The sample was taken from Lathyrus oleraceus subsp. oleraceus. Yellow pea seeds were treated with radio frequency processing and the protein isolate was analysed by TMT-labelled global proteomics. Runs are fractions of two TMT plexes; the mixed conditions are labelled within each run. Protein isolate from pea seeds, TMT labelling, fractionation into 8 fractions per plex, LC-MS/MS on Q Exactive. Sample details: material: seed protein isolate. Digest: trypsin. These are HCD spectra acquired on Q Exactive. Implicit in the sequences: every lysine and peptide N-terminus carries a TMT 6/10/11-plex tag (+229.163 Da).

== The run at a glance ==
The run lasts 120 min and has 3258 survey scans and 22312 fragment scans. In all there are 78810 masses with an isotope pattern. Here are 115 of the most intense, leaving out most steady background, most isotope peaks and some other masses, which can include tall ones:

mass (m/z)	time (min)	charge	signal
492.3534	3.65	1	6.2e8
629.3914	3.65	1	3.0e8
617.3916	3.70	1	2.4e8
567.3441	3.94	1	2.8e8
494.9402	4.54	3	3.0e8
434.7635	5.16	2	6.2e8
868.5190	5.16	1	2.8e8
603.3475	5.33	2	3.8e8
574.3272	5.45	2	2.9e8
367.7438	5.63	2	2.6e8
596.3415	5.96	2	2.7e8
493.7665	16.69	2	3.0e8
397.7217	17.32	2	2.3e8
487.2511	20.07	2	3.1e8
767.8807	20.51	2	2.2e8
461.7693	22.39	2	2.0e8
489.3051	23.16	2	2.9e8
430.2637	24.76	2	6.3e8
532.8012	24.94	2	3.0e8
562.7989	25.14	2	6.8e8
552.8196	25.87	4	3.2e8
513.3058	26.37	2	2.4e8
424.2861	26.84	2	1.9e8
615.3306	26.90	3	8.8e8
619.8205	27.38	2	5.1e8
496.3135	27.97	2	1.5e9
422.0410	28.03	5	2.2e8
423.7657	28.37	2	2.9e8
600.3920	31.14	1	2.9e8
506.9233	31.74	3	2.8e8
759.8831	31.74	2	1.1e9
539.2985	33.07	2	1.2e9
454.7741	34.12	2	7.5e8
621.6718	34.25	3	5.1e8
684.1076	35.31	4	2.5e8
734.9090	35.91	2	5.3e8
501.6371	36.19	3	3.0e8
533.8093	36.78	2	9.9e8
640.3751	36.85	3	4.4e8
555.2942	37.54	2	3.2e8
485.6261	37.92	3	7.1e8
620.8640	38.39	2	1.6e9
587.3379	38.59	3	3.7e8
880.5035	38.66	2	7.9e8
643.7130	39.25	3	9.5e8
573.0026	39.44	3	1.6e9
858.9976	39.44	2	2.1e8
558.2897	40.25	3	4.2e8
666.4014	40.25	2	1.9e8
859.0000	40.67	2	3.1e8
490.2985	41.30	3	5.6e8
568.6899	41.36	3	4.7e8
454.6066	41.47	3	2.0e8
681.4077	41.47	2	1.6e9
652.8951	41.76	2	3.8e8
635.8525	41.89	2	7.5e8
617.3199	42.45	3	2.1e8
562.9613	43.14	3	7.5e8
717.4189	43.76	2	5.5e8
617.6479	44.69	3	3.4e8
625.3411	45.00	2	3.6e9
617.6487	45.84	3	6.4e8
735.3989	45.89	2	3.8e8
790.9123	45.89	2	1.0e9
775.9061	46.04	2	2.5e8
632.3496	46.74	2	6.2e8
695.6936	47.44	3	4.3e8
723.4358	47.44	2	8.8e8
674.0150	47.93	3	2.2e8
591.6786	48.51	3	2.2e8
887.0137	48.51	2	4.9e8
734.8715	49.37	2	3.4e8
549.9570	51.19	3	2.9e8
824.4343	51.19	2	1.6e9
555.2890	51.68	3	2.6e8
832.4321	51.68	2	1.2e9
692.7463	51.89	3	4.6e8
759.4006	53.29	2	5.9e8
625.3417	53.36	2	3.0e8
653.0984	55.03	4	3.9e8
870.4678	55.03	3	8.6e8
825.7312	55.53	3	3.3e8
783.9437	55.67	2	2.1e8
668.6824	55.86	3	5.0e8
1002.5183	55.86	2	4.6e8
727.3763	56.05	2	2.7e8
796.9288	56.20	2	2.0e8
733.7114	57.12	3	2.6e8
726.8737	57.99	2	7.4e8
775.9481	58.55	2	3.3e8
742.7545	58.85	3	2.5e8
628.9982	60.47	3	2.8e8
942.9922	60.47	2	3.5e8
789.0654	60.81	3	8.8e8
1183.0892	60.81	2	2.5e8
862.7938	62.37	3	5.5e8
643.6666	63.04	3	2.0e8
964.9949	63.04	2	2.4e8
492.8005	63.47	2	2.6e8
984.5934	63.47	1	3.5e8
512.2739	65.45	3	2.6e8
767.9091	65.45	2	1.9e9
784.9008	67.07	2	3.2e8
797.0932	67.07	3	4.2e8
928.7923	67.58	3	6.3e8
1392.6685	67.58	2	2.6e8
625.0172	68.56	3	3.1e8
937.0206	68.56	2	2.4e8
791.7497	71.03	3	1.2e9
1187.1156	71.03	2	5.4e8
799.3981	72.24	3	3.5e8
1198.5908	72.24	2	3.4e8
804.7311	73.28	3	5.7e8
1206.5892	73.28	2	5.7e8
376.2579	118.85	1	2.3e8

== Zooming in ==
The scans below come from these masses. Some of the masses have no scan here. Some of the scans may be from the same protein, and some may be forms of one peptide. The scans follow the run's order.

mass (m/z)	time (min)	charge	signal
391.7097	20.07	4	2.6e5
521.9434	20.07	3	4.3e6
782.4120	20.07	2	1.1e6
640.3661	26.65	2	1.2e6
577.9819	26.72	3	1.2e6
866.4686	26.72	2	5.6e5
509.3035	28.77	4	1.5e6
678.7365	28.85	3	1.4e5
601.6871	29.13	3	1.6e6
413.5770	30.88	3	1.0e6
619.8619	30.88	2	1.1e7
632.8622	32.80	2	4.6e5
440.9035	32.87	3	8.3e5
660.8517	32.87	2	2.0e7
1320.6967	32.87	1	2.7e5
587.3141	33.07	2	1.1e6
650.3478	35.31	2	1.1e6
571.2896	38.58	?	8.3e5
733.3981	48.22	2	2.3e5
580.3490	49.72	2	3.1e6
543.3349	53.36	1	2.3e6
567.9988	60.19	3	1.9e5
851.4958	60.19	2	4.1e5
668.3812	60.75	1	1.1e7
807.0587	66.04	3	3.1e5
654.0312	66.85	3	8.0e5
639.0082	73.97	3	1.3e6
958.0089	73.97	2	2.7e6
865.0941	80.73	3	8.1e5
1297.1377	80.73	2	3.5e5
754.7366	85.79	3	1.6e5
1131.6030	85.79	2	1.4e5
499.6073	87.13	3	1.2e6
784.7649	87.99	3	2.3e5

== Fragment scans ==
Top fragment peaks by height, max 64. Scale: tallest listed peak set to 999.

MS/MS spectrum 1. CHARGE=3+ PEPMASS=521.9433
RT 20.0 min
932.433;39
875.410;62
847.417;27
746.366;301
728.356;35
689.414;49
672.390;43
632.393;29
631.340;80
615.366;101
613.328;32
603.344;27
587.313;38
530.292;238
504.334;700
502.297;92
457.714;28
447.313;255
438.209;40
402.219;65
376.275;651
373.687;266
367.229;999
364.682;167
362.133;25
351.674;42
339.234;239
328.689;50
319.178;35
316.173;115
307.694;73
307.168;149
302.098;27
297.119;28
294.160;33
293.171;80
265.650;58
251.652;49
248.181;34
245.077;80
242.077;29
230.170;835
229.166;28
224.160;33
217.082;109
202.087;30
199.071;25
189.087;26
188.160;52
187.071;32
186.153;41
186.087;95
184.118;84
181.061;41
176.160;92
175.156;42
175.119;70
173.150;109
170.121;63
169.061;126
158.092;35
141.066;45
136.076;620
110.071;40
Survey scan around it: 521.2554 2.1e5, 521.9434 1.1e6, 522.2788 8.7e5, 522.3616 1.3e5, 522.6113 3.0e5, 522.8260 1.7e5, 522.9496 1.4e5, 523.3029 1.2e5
Best hit: HYTDEGQGAK
Assignment confidence: 0.99
Other candidates: none
From: Uncharacterized protein (KIW84_076665, A0A9D5A3S9)
Annotated peaks:
367.229,b1
230.170,intact tag
504.334,y3
376.275,y1
136.076,imm(Y)
746.366,b4
373.687,b4++
447.313,y2
339.234,a1
530.292,b2
364.682,b4-H2O++
307.168,b3-H2O++
169.061,int(EG-H2O)
316.173,b3++
217.082,int(TD)
615.366,y4-NH3
186.087,int(GQ)
502.297,a2
184.118,b1++
631.340,b3
245.077,int(DE)
875.410,b5
265.650,b2++
689.414,y5
672.390,y5-NH3
110.071,imm(H)
438.209,b5++
932.433,b6
728.356,b4-H2O
158.092,int(GQ-CO)
224.160,y2++
187.071,int(EG)
613.328,b3-H2O
632.393,y4
457.714,b6-H2O++
847.417,a5
302.098,int(DEG)
603.344,a3
189.087,int(TD-CO)
199.071,int(TD-H2O)

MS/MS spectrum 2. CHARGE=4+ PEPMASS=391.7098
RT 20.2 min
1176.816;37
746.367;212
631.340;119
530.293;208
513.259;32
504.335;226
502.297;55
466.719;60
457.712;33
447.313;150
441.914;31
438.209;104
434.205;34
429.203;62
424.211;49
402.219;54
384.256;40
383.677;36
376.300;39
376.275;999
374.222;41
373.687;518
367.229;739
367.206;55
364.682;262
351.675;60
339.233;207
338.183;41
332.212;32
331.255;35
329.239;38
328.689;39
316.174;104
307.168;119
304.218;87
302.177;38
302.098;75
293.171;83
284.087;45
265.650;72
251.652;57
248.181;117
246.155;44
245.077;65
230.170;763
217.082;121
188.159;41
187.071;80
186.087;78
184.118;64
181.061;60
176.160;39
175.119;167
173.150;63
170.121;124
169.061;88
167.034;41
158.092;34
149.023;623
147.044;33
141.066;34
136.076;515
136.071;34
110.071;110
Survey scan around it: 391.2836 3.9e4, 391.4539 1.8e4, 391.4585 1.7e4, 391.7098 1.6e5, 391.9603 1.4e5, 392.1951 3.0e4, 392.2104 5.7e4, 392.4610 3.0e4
The same neutral mass as scan 1, at another charge and at about the same time. Shared peaks include that scan's b3, b3++, b4, b4++, b5++, y1, y2 and y3.
Best hit: HYTDEGQGAK
Assignment confidence: 0.99
Other candidates: none
From: Uncharacterized protein (KIW84_076665, A0A9D5A3S9)
Annotated peaks:
376.275,y1
230.170,intact tag
367.229,b1
373.687,b4++
136.076,imm(Y)
364.682,b4-H2O++
504.335,y3
746.367,b4
530.293,b2
339.233,a1
447.313,y2
217.082,int(TD)
631.340,b3
307.168,b3-H2O++
110.071,imm(H)
316.174,b3++
438.209,b5++
169.061,int(EG-H2O)
187.071,int(EG)
186.087,int(GQ)
302.098,int(DEG)
265.650,b2++
245.077,int(DE)
184.118,b1++
429.203,b5-H2O++
466.719,b6++
502.297,a2
284.087,int(DEG-H2O)
158.092,int(GQ-CO)
457.712,b6-H2O++

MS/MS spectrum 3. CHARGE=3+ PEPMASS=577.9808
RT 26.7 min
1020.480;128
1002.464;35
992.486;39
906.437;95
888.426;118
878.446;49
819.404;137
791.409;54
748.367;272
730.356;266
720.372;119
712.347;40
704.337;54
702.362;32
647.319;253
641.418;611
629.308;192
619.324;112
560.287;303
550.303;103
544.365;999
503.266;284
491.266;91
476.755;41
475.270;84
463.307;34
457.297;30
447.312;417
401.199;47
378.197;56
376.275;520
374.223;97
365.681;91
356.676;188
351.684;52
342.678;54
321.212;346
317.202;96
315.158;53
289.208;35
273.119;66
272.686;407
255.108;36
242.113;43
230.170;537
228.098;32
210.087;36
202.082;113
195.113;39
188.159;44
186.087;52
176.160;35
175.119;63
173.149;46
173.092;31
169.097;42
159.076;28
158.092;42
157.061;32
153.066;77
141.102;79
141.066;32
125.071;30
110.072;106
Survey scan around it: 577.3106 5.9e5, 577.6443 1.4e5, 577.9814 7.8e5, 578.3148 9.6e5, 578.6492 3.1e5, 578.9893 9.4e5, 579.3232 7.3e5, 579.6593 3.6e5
Best hit: SGEGSTASNAPPAK
Assignment confidence: 0.99
Other candidates: none
From: Ubiquitin receptor RAD23 (KIW84_066126, A0A9D4WIP7)
Annotated peaks:
544.365,y3
641.418,y4
230.170,intact tag
376.275,y1
447.312,y2
272.686,y3++
321.212,y4++
560.287,b4
503.266,b3
748.367,b6
730.356,b6-H2O
647.319,b5
629.308,b5-H2O
819.404,b7
1020.480,b9
720.372,a6
888.426,b8-H2O
202.082,int(SN)
619.324,a5
374.223,b2
317.202,b1
906.437,b8
475.270,a3
141.102,int(AP-CO)
273.119,int(ASN)
791.409,a7
186.087,int(NA)
878.446,a8
169.097,int(AP)
158.092,int(NA-CO)
992.486,a9
195.113,int(PP)
255.108,int(ASN-H2O)
289.208,a1
1002.464,b9-H2O
141.066,int(AS-H2O)
173.092,int(TA)
159.076,int(AS)

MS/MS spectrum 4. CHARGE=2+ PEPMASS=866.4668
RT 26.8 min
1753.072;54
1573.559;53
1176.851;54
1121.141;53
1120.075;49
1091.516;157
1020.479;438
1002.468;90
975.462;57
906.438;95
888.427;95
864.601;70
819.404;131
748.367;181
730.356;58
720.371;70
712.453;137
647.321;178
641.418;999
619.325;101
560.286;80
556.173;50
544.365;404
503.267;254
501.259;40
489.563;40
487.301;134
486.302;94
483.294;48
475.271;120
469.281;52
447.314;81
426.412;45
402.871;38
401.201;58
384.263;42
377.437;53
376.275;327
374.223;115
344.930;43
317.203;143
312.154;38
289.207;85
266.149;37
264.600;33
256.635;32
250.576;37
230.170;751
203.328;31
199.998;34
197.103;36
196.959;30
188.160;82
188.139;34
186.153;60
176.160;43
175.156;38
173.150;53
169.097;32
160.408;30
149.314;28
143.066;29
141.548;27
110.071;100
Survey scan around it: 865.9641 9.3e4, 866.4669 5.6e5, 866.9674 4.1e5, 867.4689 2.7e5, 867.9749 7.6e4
The same neutral mass as scan 3, at another charge and at about the same time. Shared peaks include that scan's b6, b7, b8, b9, y1, y2, y3 and y4.
Best hit: SGEGSTASNAPPAK
Assignment confidence: 0.99
Other candidates: none
From: Ubiquitin receptor RAD23 (KIW84_066126, A0A9D4WIP7)
Annotated peaks:
641.418,y4
230.170,intact tag
1020.479,b9
544.365,y3
376.275,y1
503.267,b3
748.367,b6
647.321,b5
1091.516,b10
317.203,b1
712.453,y5
819.404,b7
475.271,a3
374.223,b2
619.325,a5
888.427,b8-H2O
906.438,b8
1002.468,b9-H2O
289.207,a1
447.314,y2
560.286,b4
720.371,a6
730.356,b6-H2O
266.149,int(APP)
169.097,int(AP)

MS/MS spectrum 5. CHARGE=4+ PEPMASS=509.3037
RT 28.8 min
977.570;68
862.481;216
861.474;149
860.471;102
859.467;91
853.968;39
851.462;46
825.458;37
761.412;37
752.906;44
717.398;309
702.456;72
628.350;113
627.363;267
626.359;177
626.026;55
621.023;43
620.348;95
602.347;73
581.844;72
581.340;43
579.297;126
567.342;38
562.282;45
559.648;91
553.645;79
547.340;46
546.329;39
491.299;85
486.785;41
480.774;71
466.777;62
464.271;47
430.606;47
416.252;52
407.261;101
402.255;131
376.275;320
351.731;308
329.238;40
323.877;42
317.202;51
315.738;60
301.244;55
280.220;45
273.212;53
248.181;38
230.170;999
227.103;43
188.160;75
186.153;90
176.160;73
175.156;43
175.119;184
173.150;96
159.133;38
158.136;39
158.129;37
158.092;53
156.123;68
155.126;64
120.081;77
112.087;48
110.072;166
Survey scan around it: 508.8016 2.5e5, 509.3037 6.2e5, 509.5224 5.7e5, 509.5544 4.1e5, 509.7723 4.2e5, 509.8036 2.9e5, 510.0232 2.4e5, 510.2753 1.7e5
Best hit: KDEEKPEDK
Assignment confidence: 0.99
Other candidates: none
From: Ran-binding protein 1 c (KIW84_012648, A0A9D5BI24)
Annotated peaks:
230.170,intact tag
376.275,y1
717.398,y4
351.731,b2++
620.348,y3
491.299,y2
553.645,b8+++
602.347,y6++
702.456,b2
480.774,b4++
416.252,b3++

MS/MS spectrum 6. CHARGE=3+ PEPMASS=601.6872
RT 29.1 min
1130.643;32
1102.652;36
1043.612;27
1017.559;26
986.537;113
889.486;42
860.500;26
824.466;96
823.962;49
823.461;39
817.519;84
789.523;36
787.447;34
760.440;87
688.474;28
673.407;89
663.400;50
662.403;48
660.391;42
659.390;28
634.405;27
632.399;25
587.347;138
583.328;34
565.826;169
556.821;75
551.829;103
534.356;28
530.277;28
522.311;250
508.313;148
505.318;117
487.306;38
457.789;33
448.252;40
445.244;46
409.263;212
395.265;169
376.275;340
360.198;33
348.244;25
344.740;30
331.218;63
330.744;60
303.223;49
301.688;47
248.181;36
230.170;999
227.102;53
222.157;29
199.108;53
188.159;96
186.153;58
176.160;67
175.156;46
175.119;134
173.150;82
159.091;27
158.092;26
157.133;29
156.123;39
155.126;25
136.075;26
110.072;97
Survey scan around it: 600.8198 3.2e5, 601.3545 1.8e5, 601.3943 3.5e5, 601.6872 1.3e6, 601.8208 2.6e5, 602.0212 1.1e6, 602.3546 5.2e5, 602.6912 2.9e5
Best hit: TKEPESAPEK
Assignment confidence: 0.99
Other candidates: none
From: Ran-binding protein 1 c (KIW84_012648, A0A9D5BI24)
Annotated peaks:
230.170,intact tag
376.275,y1
522.311,b5++
409.263,b3++
565.826,b6++
505.318,y2
986.537,y7
673.407,y4
760.440,y5
817.519,b3
556.821,b6-H2O++
331.218,b1
303.223,a1
301.688,y3++
445.244,y6++
889.486,y6
487.306,y2-H2O
789.523,a3
1102.652,a6
457.789,b4++
1130.643,b6
344.740,b2++
688.474,b2
1043.612,b5

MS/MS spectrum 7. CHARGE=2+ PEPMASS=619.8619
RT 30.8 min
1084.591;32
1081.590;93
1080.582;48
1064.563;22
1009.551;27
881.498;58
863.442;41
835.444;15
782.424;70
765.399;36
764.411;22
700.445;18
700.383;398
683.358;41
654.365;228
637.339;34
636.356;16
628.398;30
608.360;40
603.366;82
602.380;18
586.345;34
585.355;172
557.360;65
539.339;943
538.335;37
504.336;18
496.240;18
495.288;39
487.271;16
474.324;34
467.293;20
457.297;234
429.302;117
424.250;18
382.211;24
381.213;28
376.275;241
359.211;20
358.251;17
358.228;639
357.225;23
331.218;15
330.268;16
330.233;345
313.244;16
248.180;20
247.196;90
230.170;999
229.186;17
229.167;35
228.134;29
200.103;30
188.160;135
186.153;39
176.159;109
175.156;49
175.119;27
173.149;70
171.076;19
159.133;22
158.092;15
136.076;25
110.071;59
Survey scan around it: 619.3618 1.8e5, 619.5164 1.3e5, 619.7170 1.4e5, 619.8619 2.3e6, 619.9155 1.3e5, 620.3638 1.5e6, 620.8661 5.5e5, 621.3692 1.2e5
Best hit: unidentified

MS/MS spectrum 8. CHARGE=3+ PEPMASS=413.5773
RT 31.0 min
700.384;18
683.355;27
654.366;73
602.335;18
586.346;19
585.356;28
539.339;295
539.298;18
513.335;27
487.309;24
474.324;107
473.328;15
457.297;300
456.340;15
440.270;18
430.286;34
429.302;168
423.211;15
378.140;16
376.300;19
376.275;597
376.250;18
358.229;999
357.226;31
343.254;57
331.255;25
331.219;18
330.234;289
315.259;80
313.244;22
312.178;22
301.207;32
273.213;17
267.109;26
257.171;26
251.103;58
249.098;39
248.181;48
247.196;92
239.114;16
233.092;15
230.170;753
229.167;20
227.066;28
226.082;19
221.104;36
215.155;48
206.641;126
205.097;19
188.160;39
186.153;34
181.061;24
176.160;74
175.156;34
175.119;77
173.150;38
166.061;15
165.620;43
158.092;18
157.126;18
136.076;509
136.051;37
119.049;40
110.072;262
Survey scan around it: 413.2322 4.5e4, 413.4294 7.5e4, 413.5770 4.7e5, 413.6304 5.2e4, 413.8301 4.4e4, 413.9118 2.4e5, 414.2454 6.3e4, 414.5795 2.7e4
Best hit: GANLDYK
Assignment confidence: 0.40
Other candidates: none
From: Formin-like protein (KIW84_043796, A0A9D5AS81), if the peptide is right
Annotated peaks:
358.229,b2
230.170,intact tag
376.275,y1
136.076,imm(Y)
539.339,y2
330.234,a2
654.366,y3
585.356,b4
683.355,b5-NH3
700.384,b5

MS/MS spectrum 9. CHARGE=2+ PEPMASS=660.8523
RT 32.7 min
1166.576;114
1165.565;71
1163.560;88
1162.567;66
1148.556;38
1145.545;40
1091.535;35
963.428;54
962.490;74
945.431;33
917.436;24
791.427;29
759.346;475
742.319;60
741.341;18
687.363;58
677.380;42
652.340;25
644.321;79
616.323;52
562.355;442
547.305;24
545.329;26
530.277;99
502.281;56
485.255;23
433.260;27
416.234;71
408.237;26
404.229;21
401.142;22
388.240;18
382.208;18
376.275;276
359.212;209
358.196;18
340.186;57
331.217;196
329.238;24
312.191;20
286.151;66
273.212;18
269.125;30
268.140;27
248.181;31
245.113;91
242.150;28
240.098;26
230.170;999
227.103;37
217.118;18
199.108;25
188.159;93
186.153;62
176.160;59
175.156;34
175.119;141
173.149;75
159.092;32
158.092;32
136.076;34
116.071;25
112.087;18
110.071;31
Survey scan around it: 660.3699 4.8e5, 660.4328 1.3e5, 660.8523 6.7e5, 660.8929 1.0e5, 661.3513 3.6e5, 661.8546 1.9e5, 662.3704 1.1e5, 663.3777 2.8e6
Best hit: EGNNDWK
Assignment confidence: 0.99
Other candidates: none
From: Uncharacterized protein (KIW84_076665, A0A9D5A3S9)
Annotated peaks:
230.170,intact tag
759.346,b5
562.355,y2
376.275,y1
359.212,b1
331.217,a1
530.277,b3
644.321,b4
962.490,y6
416.234,b2
742.319,b5-NH3
502.281,a3
616.323,a4
677.380,y3
945.431,b6
159.092,imm(W)
791.427,y4
545.329,y2-NH3
652.340,parent-NH3++
917.436,a6
401.142,int(GNND)
388.240,a2
741.341,b5-H2O

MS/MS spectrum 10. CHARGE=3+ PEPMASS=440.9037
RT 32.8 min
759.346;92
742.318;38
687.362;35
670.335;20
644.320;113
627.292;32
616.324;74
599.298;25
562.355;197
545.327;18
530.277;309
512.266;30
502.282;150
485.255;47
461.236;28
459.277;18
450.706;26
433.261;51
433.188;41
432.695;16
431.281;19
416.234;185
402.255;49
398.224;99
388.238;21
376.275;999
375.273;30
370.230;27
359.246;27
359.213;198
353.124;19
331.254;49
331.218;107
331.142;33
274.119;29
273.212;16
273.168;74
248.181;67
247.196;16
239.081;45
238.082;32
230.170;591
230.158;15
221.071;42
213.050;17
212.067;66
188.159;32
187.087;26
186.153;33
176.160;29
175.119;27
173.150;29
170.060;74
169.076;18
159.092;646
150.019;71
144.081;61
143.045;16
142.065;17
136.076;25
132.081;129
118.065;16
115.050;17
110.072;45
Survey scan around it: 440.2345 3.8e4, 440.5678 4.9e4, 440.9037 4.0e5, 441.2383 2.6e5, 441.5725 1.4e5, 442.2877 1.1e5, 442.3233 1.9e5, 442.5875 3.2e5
Same neutral mass as scan 9, at another charge and at about the same time. Recurring here: scan 9's b1, b2, b3, b4, b5, y1 and y2.
Best hit: EGNNDWK
Assignment confidence: 0.99
Other candidates: none
From: Uncharacterized protein (KIW84_076665, A0A9D5A3S9)
Annotated peaks:
376.275,y1
159.092,imm(W)
230.170,intact tag
530.277,b3
359.213,b1
562.355,y2
416.234,b2
502.282,a3
644.320,b4
331.218,a1
398.224,b2-H2O
759.346,b5
273.168,y2-NH3++
616.324,a4
742.318,b5-NH3
627.292,b4-NH3
512.266,b3-H2O
359.246,y1-NH3
388.238,a2
545.327,y2-NH3

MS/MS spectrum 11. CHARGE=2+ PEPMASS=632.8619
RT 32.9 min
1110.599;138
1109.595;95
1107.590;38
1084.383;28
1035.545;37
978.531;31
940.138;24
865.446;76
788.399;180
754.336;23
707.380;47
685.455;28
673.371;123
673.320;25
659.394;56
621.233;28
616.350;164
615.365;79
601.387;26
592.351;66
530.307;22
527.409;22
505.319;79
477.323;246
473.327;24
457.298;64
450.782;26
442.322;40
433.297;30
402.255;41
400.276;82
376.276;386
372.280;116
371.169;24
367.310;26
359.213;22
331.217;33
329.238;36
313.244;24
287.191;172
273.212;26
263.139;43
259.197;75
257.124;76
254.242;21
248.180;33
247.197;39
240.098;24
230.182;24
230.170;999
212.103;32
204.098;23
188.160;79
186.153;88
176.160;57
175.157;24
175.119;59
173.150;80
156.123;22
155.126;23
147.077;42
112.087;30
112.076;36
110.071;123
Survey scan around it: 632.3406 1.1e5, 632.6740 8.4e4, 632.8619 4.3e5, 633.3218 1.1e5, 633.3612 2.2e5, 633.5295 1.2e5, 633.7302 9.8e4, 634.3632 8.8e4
Best hit: GLGTDDTK
Assignment confidence: 0.99
Other candidates: none
From: Annexin (KIW84_070014, A0A9D4VGM5)
Annotated peaks:
230.170,intact tag
376.276,y1
477.323,y2
788.399,b6
287.191,b1
673.371,b5
372.280,a2
400.276,b2
865.446,y6
259.197,a1
592.351,y3
457.298,b3
707.380,y4
978.531,y7

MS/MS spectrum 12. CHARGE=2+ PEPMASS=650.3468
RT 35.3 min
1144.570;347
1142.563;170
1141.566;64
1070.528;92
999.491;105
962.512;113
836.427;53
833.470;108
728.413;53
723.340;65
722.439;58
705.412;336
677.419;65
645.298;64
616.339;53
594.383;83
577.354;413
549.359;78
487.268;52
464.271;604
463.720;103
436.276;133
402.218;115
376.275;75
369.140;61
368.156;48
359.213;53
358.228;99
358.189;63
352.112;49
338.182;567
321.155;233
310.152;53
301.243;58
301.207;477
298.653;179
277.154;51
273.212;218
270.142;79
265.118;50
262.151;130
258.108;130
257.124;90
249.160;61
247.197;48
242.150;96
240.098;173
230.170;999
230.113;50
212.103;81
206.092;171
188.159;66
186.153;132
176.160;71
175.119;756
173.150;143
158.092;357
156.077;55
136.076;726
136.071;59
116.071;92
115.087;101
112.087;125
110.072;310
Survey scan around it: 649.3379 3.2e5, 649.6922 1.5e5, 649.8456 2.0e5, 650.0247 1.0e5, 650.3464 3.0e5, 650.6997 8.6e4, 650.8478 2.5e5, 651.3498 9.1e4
Best hit: AYLQQEYR
Assignment confidence: 0.99
Other candidates: none
From: Annexin (KIW84_070014, A0A9D4VGM5)
Annotated peaks:
230.170,intact tag
175.119,y1
136.076,imm(Y)
464.271,b2
338.182,y2
301.207,b1
577.354,b3
158.092,y1-NH3
705.412,b4
321.155,y2-NH3
273.212,a1
240.098,int(QE-H2O)
436.276,a2
258.108,int(QE)
112.087,imm(R-NH3)
962.512,b6
833.470,b5
999.491,y7
242.150,int(LQ)
257.124,int(QQ)
549.359,a3
677.419,a4
723.340,y5
249.160,int(YL-CO)
836.427,y6
277.154,int(YL)
230.113,int(QE-CO)

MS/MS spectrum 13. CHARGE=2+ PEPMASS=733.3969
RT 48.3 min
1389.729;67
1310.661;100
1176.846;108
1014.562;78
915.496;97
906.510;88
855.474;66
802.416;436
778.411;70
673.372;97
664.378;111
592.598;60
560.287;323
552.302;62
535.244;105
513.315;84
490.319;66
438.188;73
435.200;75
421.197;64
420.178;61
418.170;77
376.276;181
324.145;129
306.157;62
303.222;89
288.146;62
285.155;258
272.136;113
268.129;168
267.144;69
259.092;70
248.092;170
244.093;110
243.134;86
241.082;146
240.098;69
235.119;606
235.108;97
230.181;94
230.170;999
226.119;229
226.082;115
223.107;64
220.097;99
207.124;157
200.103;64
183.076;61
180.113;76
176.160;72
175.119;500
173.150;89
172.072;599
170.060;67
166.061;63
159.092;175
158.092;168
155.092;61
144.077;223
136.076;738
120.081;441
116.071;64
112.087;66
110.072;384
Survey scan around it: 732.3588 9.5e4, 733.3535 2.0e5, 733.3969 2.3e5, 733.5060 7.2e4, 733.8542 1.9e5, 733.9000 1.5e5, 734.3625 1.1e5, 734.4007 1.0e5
Best hit: TNDLEIVYNR
Assignment confidence: 0.80
Other candidates: none
From: Phosphoglucan phosphatase lsf1 (KIW84_035062, A0A9D5B073), if the peptide is right
Annotated peaks:
230.170,intact tag
136.076,imm(Y)
175.119,y1
802.416,b5
560.287,b3
158.092,y1-NH3
272.136,y2-NH3
664.378,y5
673.372,b4
915.496,b6
303.222,a1
906.510,y7
1014.562,b7
435.200,y3-NH3
112.087,imm(R-NH3)

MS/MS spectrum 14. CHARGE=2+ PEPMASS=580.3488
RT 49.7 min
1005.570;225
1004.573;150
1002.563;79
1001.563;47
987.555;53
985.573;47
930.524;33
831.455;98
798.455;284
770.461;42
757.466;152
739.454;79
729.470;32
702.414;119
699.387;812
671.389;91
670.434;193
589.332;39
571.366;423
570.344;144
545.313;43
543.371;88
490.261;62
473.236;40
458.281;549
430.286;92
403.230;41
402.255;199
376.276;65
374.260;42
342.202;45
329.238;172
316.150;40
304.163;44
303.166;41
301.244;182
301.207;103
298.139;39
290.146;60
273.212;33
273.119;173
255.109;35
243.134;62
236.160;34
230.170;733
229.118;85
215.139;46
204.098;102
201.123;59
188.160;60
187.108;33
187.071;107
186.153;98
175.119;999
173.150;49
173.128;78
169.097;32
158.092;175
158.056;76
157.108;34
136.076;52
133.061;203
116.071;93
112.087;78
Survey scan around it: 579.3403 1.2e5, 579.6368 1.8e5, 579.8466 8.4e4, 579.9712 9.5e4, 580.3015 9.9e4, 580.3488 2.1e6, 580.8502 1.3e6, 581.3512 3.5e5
Best hit: VEIVSIDR
Assignment confidence: 0.99
Other candidates: none
From: Uncharacterized protein (KIW84_036123, A0A9D4Y434)
Annotated peaks:
175.119,y1
230.170,intact tag
458.281,b2
571.366,b3
670.434,b4
301.244,a1
158.092,y1-NH3
273.119,y2-NH3
329.238,b1
757.466,b5
702.414,y6
831.455,y7
430.286,a2
543.371,a3
229.118,int(ID)
739.454,b5-H2O
173.128,int(SI-CO)
112.087,imm(R-NH3)
490.261,y4
243.134,int(EI)
290.146,y2
201.123,int(SI)
985.573,b7
215.139,int(EI-CO)
342.202,int(EIV)
403.230,y3
473.236,y4-NH3
316.150,int(SID)
589.332,y5
298.139,int(SID-H2O)
157.108,y1-H2O
187.108,int(VS)
729.470,a5
169.097,int(VS-H2O)

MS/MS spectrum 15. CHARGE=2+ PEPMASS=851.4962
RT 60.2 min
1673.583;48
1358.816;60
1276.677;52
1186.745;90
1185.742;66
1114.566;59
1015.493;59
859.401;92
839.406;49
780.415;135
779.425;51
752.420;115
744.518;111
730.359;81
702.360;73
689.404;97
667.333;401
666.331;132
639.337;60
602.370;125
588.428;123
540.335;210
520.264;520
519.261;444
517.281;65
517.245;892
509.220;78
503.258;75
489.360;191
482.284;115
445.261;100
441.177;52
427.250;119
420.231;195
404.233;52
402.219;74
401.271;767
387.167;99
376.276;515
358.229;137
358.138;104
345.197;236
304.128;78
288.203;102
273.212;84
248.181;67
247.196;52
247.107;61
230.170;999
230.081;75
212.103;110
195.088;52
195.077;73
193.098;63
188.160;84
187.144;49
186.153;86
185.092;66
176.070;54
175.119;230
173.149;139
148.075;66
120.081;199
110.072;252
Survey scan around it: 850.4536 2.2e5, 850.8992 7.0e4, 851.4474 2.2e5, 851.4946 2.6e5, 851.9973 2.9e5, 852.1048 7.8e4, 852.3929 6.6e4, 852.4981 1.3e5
Best hit: DGN[Deamidated]GGVEVGVVLK
Assignment confidence: 0.99
Other candidates: none
From: Uncharacterized protein (KIW84_036123, A0A9D4Y434)
Annotated peaks:
230.170,intact tag
517.245,b3
376.276,y1
345.197,b1
489.360,y2
588.428,y3
744.518,y5
859.401,b7
1186.745,y10 isotope
730.359,b6
402.219,b2
702.360,a6
1185.742,y10
1114.566,b10
1015.493,b9

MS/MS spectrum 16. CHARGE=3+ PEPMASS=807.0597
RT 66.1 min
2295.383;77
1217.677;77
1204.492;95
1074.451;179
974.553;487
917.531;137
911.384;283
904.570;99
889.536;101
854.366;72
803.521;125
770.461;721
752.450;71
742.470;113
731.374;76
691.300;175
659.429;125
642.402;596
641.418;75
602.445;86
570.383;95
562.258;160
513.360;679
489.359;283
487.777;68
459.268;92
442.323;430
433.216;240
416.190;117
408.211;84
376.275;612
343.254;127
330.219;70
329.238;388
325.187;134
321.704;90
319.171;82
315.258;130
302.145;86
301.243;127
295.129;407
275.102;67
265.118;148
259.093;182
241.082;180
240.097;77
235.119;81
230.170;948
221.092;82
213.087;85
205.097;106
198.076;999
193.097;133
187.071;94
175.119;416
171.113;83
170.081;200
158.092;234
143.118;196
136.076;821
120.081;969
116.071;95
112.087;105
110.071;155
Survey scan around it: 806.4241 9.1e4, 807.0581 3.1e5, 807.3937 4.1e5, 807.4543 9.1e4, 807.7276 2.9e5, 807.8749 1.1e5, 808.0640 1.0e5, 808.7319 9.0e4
Best hit: VLAEQFGIEEYGYEENGSR
Assignment confidence: 0.99
Other candidates: none
From: Mitochondrial peripheral inner membrane protein (KIW84_051391, A0A9D4WPD0)
Annotated peaks:
120.081,imm(F)
230.170,intact tag
136.076,imm(Y)
770.461,b5
513.360,b3
642.402,b4
974.553,b7
442.323,b2
175.119,y1
329.238,b1
911.384,y8
433.216,y4
158.092,y1-NH3
143.118,int(GI-CO)
259.093,int(EE)
241.082,int(EE-H2O)
1074.451,y9
691.300,y6
562.258,y5
917.531,b6
193.097,int(YG-CO)
301.243,a1
416.190,y4-NH3
742.470,a5
205.097,int(FG)
112.087,imm(R-NH3)
889.536,a6
302.145,y3-NH3
171.113,int(GI)
319.171,y3
221.092,int(YG)
854.366,y7
752.450,b5-H2O

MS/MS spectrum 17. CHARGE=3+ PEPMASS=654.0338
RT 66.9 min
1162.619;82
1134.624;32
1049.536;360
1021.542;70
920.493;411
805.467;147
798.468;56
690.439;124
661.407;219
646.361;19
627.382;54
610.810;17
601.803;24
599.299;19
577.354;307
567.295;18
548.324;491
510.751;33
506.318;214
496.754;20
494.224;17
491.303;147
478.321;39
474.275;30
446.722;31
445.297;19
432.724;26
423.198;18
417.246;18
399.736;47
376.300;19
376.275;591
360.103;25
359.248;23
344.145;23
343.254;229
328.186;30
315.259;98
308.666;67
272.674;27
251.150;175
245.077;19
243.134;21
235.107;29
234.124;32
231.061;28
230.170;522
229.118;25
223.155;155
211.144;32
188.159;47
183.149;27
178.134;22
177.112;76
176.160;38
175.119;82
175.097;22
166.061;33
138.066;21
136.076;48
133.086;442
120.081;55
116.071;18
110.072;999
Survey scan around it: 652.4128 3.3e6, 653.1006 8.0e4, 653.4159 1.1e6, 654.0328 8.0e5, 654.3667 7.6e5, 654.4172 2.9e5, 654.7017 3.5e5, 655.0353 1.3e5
Best hit: LYALDDELHLGN[Deamidated]K
Assignment confidence: 0.99
Other candidates: none
From: Uncharacterized protein (KIW84_076665, A0A9D5A3S9)
Annotated peaks:
110.072,imm(H)
376.275,y1
230.170,intact tag
548.324,y3
920.493,b6
1049.536,b7
577.354,b3
343.254,b1
661.407,y4
506.318,b2
251.150,int(LH)
223.155,int(LH-CO)
805.467,b5
491.303,y2
690.439,b4
315.259,a1
1162.619,b8
1021.542,a7
798.468,y5
136.076,imm(Y)
399.736,y5++
478.321,a2
1134.624,a8
474.275,y2-NH3
235.107,int(YA)
231.061,int(DD)
229.118,int(LD)
360.103,int(DDE)
344.145,int(LDD)
359.248,y1-NH3
243.134,int(EL)
245.077,int(DE)
423.198,int(HLGN[Deamidated])

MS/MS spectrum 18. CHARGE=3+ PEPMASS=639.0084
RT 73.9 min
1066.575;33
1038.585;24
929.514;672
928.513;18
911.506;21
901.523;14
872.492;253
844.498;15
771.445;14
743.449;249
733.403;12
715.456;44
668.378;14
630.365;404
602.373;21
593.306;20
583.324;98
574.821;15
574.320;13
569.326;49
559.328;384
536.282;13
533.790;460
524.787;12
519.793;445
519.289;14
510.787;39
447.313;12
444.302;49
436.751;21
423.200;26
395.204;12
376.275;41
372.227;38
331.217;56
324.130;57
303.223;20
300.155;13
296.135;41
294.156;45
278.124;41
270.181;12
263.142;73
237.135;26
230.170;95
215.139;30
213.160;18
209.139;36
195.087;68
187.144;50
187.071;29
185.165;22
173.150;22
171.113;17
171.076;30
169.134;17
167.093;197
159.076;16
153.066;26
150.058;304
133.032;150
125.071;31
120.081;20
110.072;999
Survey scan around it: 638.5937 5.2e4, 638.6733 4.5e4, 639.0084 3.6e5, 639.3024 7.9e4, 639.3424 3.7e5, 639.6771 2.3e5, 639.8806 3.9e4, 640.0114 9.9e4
Best hit: TLDAIEGHVLGESTLM
Assignment confidence: 0.99
Other candidates: none
From: Uncharacterized protein (KIW84_076665, A0A9D5A3S9)
Annotated peaks:
110.072,imm(H)
929.514,b7
533.790,b8++
630.365,b4
559.328,b3
150.058,y1
872.492,b6
743.449,b5
167.093,int(GH-CO)
583.324,b9++
230.170,intact tag
263.142,y2
195.087,int(GH)
324.130,int(EGH)
331.217,b1
187.144,int(TL-CO)
444.302,b2
294.156,int(GHV)
715.456,a5
209.139,int(HV-CO)
1066.575,b8
215.139,int(TL)
187.071,int(DA)
423.200,int(EGHV)
237.135,int(HV)
185.165,int(VL-CO)
911.506,b7-H2O
602.373,a4
303.223,a1
213.160,int(VL)
171.113,int(LG)
159.076,int(DA-CO)
844.498,a6
574.821,b9-H2O++ isotope
901.523,a7
668.378,b11++
300.155,int(LDA)
574.320,b9-H2O++
524.787,b8-H2O++
270.181,int(VLG)

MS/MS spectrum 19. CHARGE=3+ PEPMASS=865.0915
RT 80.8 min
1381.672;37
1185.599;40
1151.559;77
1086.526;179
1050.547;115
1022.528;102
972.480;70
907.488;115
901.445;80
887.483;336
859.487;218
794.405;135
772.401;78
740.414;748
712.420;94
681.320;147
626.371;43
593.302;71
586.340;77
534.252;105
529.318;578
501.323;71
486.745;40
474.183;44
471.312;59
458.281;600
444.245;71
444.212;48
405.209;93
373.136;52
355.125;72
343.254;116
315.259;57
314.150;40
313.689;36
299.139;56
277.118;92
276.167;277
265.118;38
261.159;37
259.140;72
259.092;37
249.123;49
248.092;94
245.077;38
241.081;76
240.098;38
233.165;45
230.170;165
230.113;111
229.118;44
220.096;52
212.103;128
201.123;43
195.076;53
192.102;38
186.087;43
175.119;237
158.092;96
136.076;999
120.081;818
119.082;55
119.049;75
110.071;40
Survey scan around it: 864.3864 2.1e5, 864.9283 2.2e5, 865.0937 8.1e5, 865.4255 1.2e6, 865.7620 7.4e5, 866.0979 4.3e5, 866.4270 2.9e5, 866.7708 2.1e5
Best hit: LDAPNFYYTQEDILFEETR
Assignment confidence: 0.99
Other candidates: none
From: Mitochondrial peripheral inner membrane protein (KIW84_051391, A0A9D4WPD0)
Annotated peaks:
136.076,imm(Y)
120.081,imm(F)
740.414,b5
458.281,b2
529.318,b3
887.483,b6
276.167,y2
175.119,y1
859.487,a6
230.170,intact tag
681.320,y5
794.405,y6
212.103,int(PN)
343.254,b1
907.488,y7
1050.547,b7
230.113,int(TQ)
534.252,y4
158.092,y1-NH3
712.420,a5
405.209,y3
277.118,int(FE)
1151.559,y9
241.081,int(EE-H2O)
259.140,y2-NH3
355.125,int(QED-H2O)
501.323,a3
315.259,a1
373.136,int(QED)
249.123,int(FE-CO)
233.165,int(LF-CO)
474.183,int(TQED)
229.118,int(DI)
201.123,int(DI-CO)
626.371,b4
265.118,int(YT)
245.077,int(ED)
259.092,int(EE)
261.159,int(LF)

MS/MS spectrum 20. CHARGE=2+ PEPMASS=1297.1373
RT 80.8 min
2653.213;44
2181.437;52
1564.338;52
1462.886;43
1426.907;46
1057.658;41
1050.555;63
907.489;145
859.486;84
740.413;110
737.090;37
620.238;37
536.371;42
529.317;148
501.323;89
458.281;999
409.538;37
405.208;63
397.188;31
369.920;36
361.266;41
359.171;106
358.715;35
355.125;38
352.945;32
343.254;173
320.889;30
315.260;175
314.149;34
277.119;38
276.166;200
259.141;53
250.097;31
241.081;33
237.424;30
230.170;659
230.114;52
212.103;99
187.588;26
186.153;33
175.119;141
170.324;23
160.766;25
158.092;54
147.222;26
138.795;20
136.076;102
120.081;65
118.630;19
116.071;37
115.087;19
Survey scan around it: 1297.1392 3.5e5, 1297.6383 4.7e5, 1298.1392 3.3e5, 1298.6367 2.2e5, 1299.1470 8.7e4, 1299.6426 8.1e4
The same neutral mass as scan 19, in a different charge state and at about the same time. Shared peaks include that scan's b1, b2, b3, b5, y1, y2, y3 and y7.
Best hit: LDAPNFYYTQEDILFEETR
Assignment confidence: 0.99
Other candidates: none
From: Mitochondrial peripheral inner membrane protein (KIW84_051391, A0A9D4WPD0)
Annotated peaks:
458.281,b2
230.170,intact tag
276.166,y2
315.260,a1
343.254,b1
529.317,b3
907.489,y7
175.119,y1
740.413,b5
359.171,int(PNF)
136.076,imm(Y)
212.103,int(PN)
501.323,a3
120.081,imm(F)
405.208,y3
158.092,y1-NH3
259.141,y2-NH3
230.114,int(TQ)
277.119,int(FE)

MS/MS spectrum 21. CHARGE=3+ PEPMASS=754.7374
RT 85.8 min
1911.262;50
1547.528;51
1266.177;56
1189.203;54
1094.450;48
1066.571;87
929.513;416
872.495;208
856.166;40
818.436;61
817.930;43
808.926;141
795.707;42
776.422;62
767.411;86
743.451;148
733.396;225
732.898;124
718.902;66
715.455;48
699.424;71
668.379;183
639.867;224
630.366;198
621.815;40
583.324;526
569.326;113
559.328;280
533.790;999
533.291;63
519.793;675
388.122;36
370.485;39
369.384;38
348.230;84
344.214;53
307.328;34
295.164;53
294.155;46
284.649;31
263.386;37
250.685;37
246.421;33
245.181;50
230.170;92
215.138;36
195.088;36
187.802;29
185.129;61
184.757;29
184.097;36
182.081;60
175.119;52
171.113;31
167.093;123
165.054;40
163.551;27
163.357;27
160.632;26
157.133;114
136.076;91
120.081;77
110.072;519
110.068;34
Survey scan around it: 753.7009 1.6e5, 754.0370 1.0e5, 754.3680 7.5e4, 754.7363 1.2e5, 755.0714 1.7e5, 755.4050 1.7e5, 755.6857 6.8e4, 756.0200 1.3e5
Against scan 18, this peptide measures about 347.19 Da heavier. Recurring here: scan 18's b4, b5, b6, b7, b8, b8++, b9++ and b11++.
Best hit: TLDAIEGHVLGESTLMAIY
Assignment confidence: 0.99
Other candidates: none
From: Uncharacterized protein (KIW84_076665, A0A9D5A3S9)
Annotated peaks:
533.790,b8++
583.324,b9++
110.072,imm(H)
929.513,b7
559.328,b3
639.867,b10++
872.495,b6
630.366,b4
668.379,b11++
743.451,b5
732.898,b12++
167.093,int(GH-CO)
157.133,int(AI-CO)
230.170,intact tag
136.076,imm(Y)
1066.571,b8
767.411,b13-H2O++
776.422,b13++
185.129,int(AI)
818.436,b14-H2O++ isotope
182.081,y1
295.164,y2
715.455,a5
294.155,int(GHV)
817.930,b14-H2O++
195.088,int(GH)
215.138,int(TL)
171.113,int(LG)

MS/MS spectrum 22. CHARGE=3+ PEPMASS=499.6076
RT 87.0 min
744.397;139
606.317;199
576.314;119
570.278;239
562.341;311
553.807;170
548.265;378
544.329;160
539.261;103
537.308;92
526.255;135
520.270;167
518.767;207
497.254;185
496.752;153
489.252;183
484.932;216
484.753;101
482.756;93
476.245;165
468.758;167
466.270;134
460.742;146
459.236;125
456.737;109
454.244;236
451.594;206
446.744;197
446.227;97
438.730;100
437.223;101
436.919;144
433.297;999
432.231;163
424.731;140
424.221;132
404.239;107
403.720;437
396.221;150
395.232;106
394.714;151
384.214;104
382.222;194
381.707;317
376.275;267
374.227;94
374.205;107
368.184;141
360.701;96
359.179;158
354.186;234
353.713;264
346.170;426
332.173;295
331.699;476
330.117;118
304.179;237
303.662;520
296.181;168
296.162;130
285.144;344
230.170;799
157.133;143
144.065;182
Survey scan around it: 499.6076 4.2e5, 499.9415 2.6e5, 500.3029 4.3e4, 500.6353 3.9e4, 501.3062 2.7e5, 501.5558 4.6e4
Best hit: no confident match

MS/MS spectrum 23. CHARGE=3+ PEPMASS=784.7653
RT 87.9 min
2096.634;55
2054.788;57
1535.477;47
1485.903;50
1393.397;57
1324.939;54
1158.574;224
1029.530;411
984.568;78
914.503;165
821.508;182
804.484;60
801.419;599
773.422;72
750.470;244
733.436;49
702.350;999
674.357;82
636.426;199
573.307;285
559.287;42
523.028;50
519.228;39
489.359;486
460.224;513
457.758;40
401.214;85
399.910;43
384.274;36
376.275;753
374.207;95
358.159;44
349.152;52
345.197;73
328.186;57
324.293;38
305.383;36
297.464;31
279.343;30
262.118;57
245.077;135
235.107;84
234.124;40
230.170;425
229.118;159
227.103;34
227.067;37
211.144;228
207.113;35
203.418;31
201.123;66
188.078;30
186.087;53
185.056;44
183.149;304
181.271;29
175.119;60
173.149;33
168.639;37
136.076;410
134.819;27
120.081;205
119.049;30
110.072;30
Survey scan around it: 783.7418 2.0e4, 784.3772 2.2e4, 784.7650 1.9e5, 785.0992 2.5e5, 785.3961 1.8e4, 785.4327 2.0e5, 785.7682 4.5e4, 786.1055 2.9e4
Best hit: DDIEVLDEPLYANFLK
Assignment confidence: 0.99
Other candidates: none
From: Branched-chain-amino-acid aminotransferase-like protein 1 (KIW84_064021, A0A9D4WCU4)
Annotated peaks:
702.350,b4
376.275,y1
801.419,b5
460.224,b2
489.359,y2
230.170,intact tag
1029.530,b7
136.076,imm(Y)
183.149,int(PL-CO)
573.307,b3
750.470,y4
211.144,int(PL)
1158.574,b8
120.081,imm(F)
636.426,y3
821.508,y5
914.503,b6
229.118,int(DI)
245.077,int(DE)
374.207,int(PLY)
235.107,int(YA)
674.357,a4
984.568,y6
345.197,b1
773.422,a5
201.123,int(DI-CO)
804.484,y5-NH3
262.118,int(NF)
328.186,int(VLD)
186.087,int(AN)
349.152,int(YAN)
358.159,int(DIE)
559.287,int(PLYAN)
234.124,int(NF-CO)
227.067,int(DE-H2O)
207.113,int(YA-CO)
227.103,int(EP)

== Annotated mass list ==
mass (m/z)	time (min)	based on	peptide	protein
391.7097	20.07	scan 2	HYTDEGQGAK	Uncharacterized protein (A0A9D5A3S9)
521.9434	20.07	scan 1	HYTDEGQGAK	Uncharacterized protein (A0A9D5A3S9)
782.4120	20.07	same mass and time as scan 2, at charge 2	HYTDEGQGAK	Uncharacterized protein (A0A9D5A3S9)
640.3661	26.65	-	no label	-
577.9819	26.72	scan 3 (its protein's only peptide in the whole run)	SGEGSTASNAPPAK	Ubiquitin receptor RAD23 (A0A9D4WIP7) (rests on one peptide)
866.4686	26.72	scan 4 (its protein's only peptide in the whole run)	SGEGSTASNAPPAK	Ubiquitin receptor RAD23 (A0A9D4WIP7) (rests on one peptide)
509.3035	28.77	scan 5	KDEEKPEDK	Ran-binding protein 1 c (A0A9D5BI24)
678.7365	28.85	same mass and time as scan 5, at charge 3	KDEEKPEDK	Ran-binding protein 1 c (A0A9D5BI24)
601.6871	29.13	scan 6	TKEPESAPEK	Ran-binding protein 1 c (A0A9D5BI24)
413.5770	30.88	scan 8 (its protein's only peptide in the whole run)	GANLDYK (only a guess)	Formin-like protein (A0A9D5AS81), if the peptide is right (rests on one peptide)
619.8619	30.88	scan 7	no label	-
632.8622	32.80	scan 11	GLGTDDTK	Annexin (A0A9D4VGM5)
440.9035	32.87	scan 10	EGNNDWK	Uncharacterized protein (A0A9D5A3S9)
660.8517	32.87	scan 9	EGNNDWK	Uncharacterized protein (A0A9D5A3S9)
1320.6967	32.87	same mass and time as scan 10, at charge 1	EGNNDWK	Uncharacterized protein (A0A9D5A3S9)
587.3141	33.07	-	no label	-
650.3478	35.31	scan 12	AYLQQEYR	Annexin (A0A9D4VGM5)
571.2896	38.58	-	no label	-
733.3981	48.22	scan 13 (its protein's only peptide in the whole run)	TNDLEIVYNR (uncertain)	Phosphoglucan phosphatase lsf1 (A0A9D5B073), if the peptide is right (rests on one peptide)
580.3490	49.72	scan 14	VEIVSIDR	Uncharacterized protein (A0A9D4Y434)
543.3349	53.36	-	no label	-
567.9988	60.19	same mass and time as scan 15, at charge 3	DGN[Deamidated]GGVEVGVVLK	Uncharacterized protein (A0A9D4Y434)
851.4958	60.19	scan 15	DGN[Deamidated]GGVEVGVVLK	Uncharacterized protein (A0A9D4Y434)
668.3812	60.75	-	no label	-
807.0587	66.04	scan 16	VLAEQFGIEEYGYEENGSR	Mitochondrial peripheral inner membrane protein (A0A9D4WPD0)
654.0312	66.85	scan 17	LYALDDELHLGN[Deamidated]K	Uncharacterized protein (A0A9D5A3S9)
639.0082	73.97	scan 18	TLDAIEGHVLGESTLM	Uncharacterized protein (A0A9D5A3S9)
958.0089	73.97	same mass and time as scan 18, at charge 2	TLDAIEGHVLGESTLM	Uncharacterized protein (A0A9D5A3S9)
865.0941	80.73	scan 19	LDAPNFYYTQEDILFEETR	Mitochondrial peripheral inner membrane protein (A0A9D4WPD0)
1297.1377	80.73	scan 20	LDAPNFYYTQEDILFEETR	Mitochondrial peripheral inner membrane protein (A0A9D4WPD0)
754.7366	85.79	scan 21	TLDAIEGHVLGESTLMAIY	Uncharacterized protein (A0A9D5A3S9)
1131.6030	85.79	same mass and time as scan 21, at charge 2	TLDAIEGHVLGESTLMAIY	Uncharacterized protein (A0A9D5A3S9)
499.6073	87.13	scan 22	no label	-
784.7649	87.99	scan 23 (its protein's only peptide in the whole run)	DDIEVLDEPLYANFLK	Branched-chain-amino-acid aminotransferase-like protein 1 (A0A9D4WCU4) (rests on one peptide)

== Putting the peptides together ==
- Scans 1, 2, 9, 10, 17, 18 and 21: 5 peptides of Uncharacterized protein (KIW84_076665, A0A9D5A3S9). These scans cover residues 25-34, 107-113, 133-145 and 151-169 of its 169 residues.
- Scans 5 and 6: 2 peptides of Ran-binding protein 1 c (KIW84_012648, A0A9D5BI24). These scans cover residues 191-209 of its 225 residues.
- Scans 11 and 12: 2 peptides of Annexin (KIW84_070014, A0A9D4VGM5). These scans cover residues 47-54 and 256-263 of its 315 residues.
- Scans 14 and 15: 2 peptides of Uncharacterized protein (KIW84_036123, A0A9D4Y434). These scans cover residues 423-430 and 441-453 of its 471 residues.
- Scans 16, 19 and 20: 2 peptides of Mitochondrial peripheral inner membrane protein (KIW84_051391, A0A9D4WPD0). These scans cover residues 173-191 and 290-308 of its 392 residues.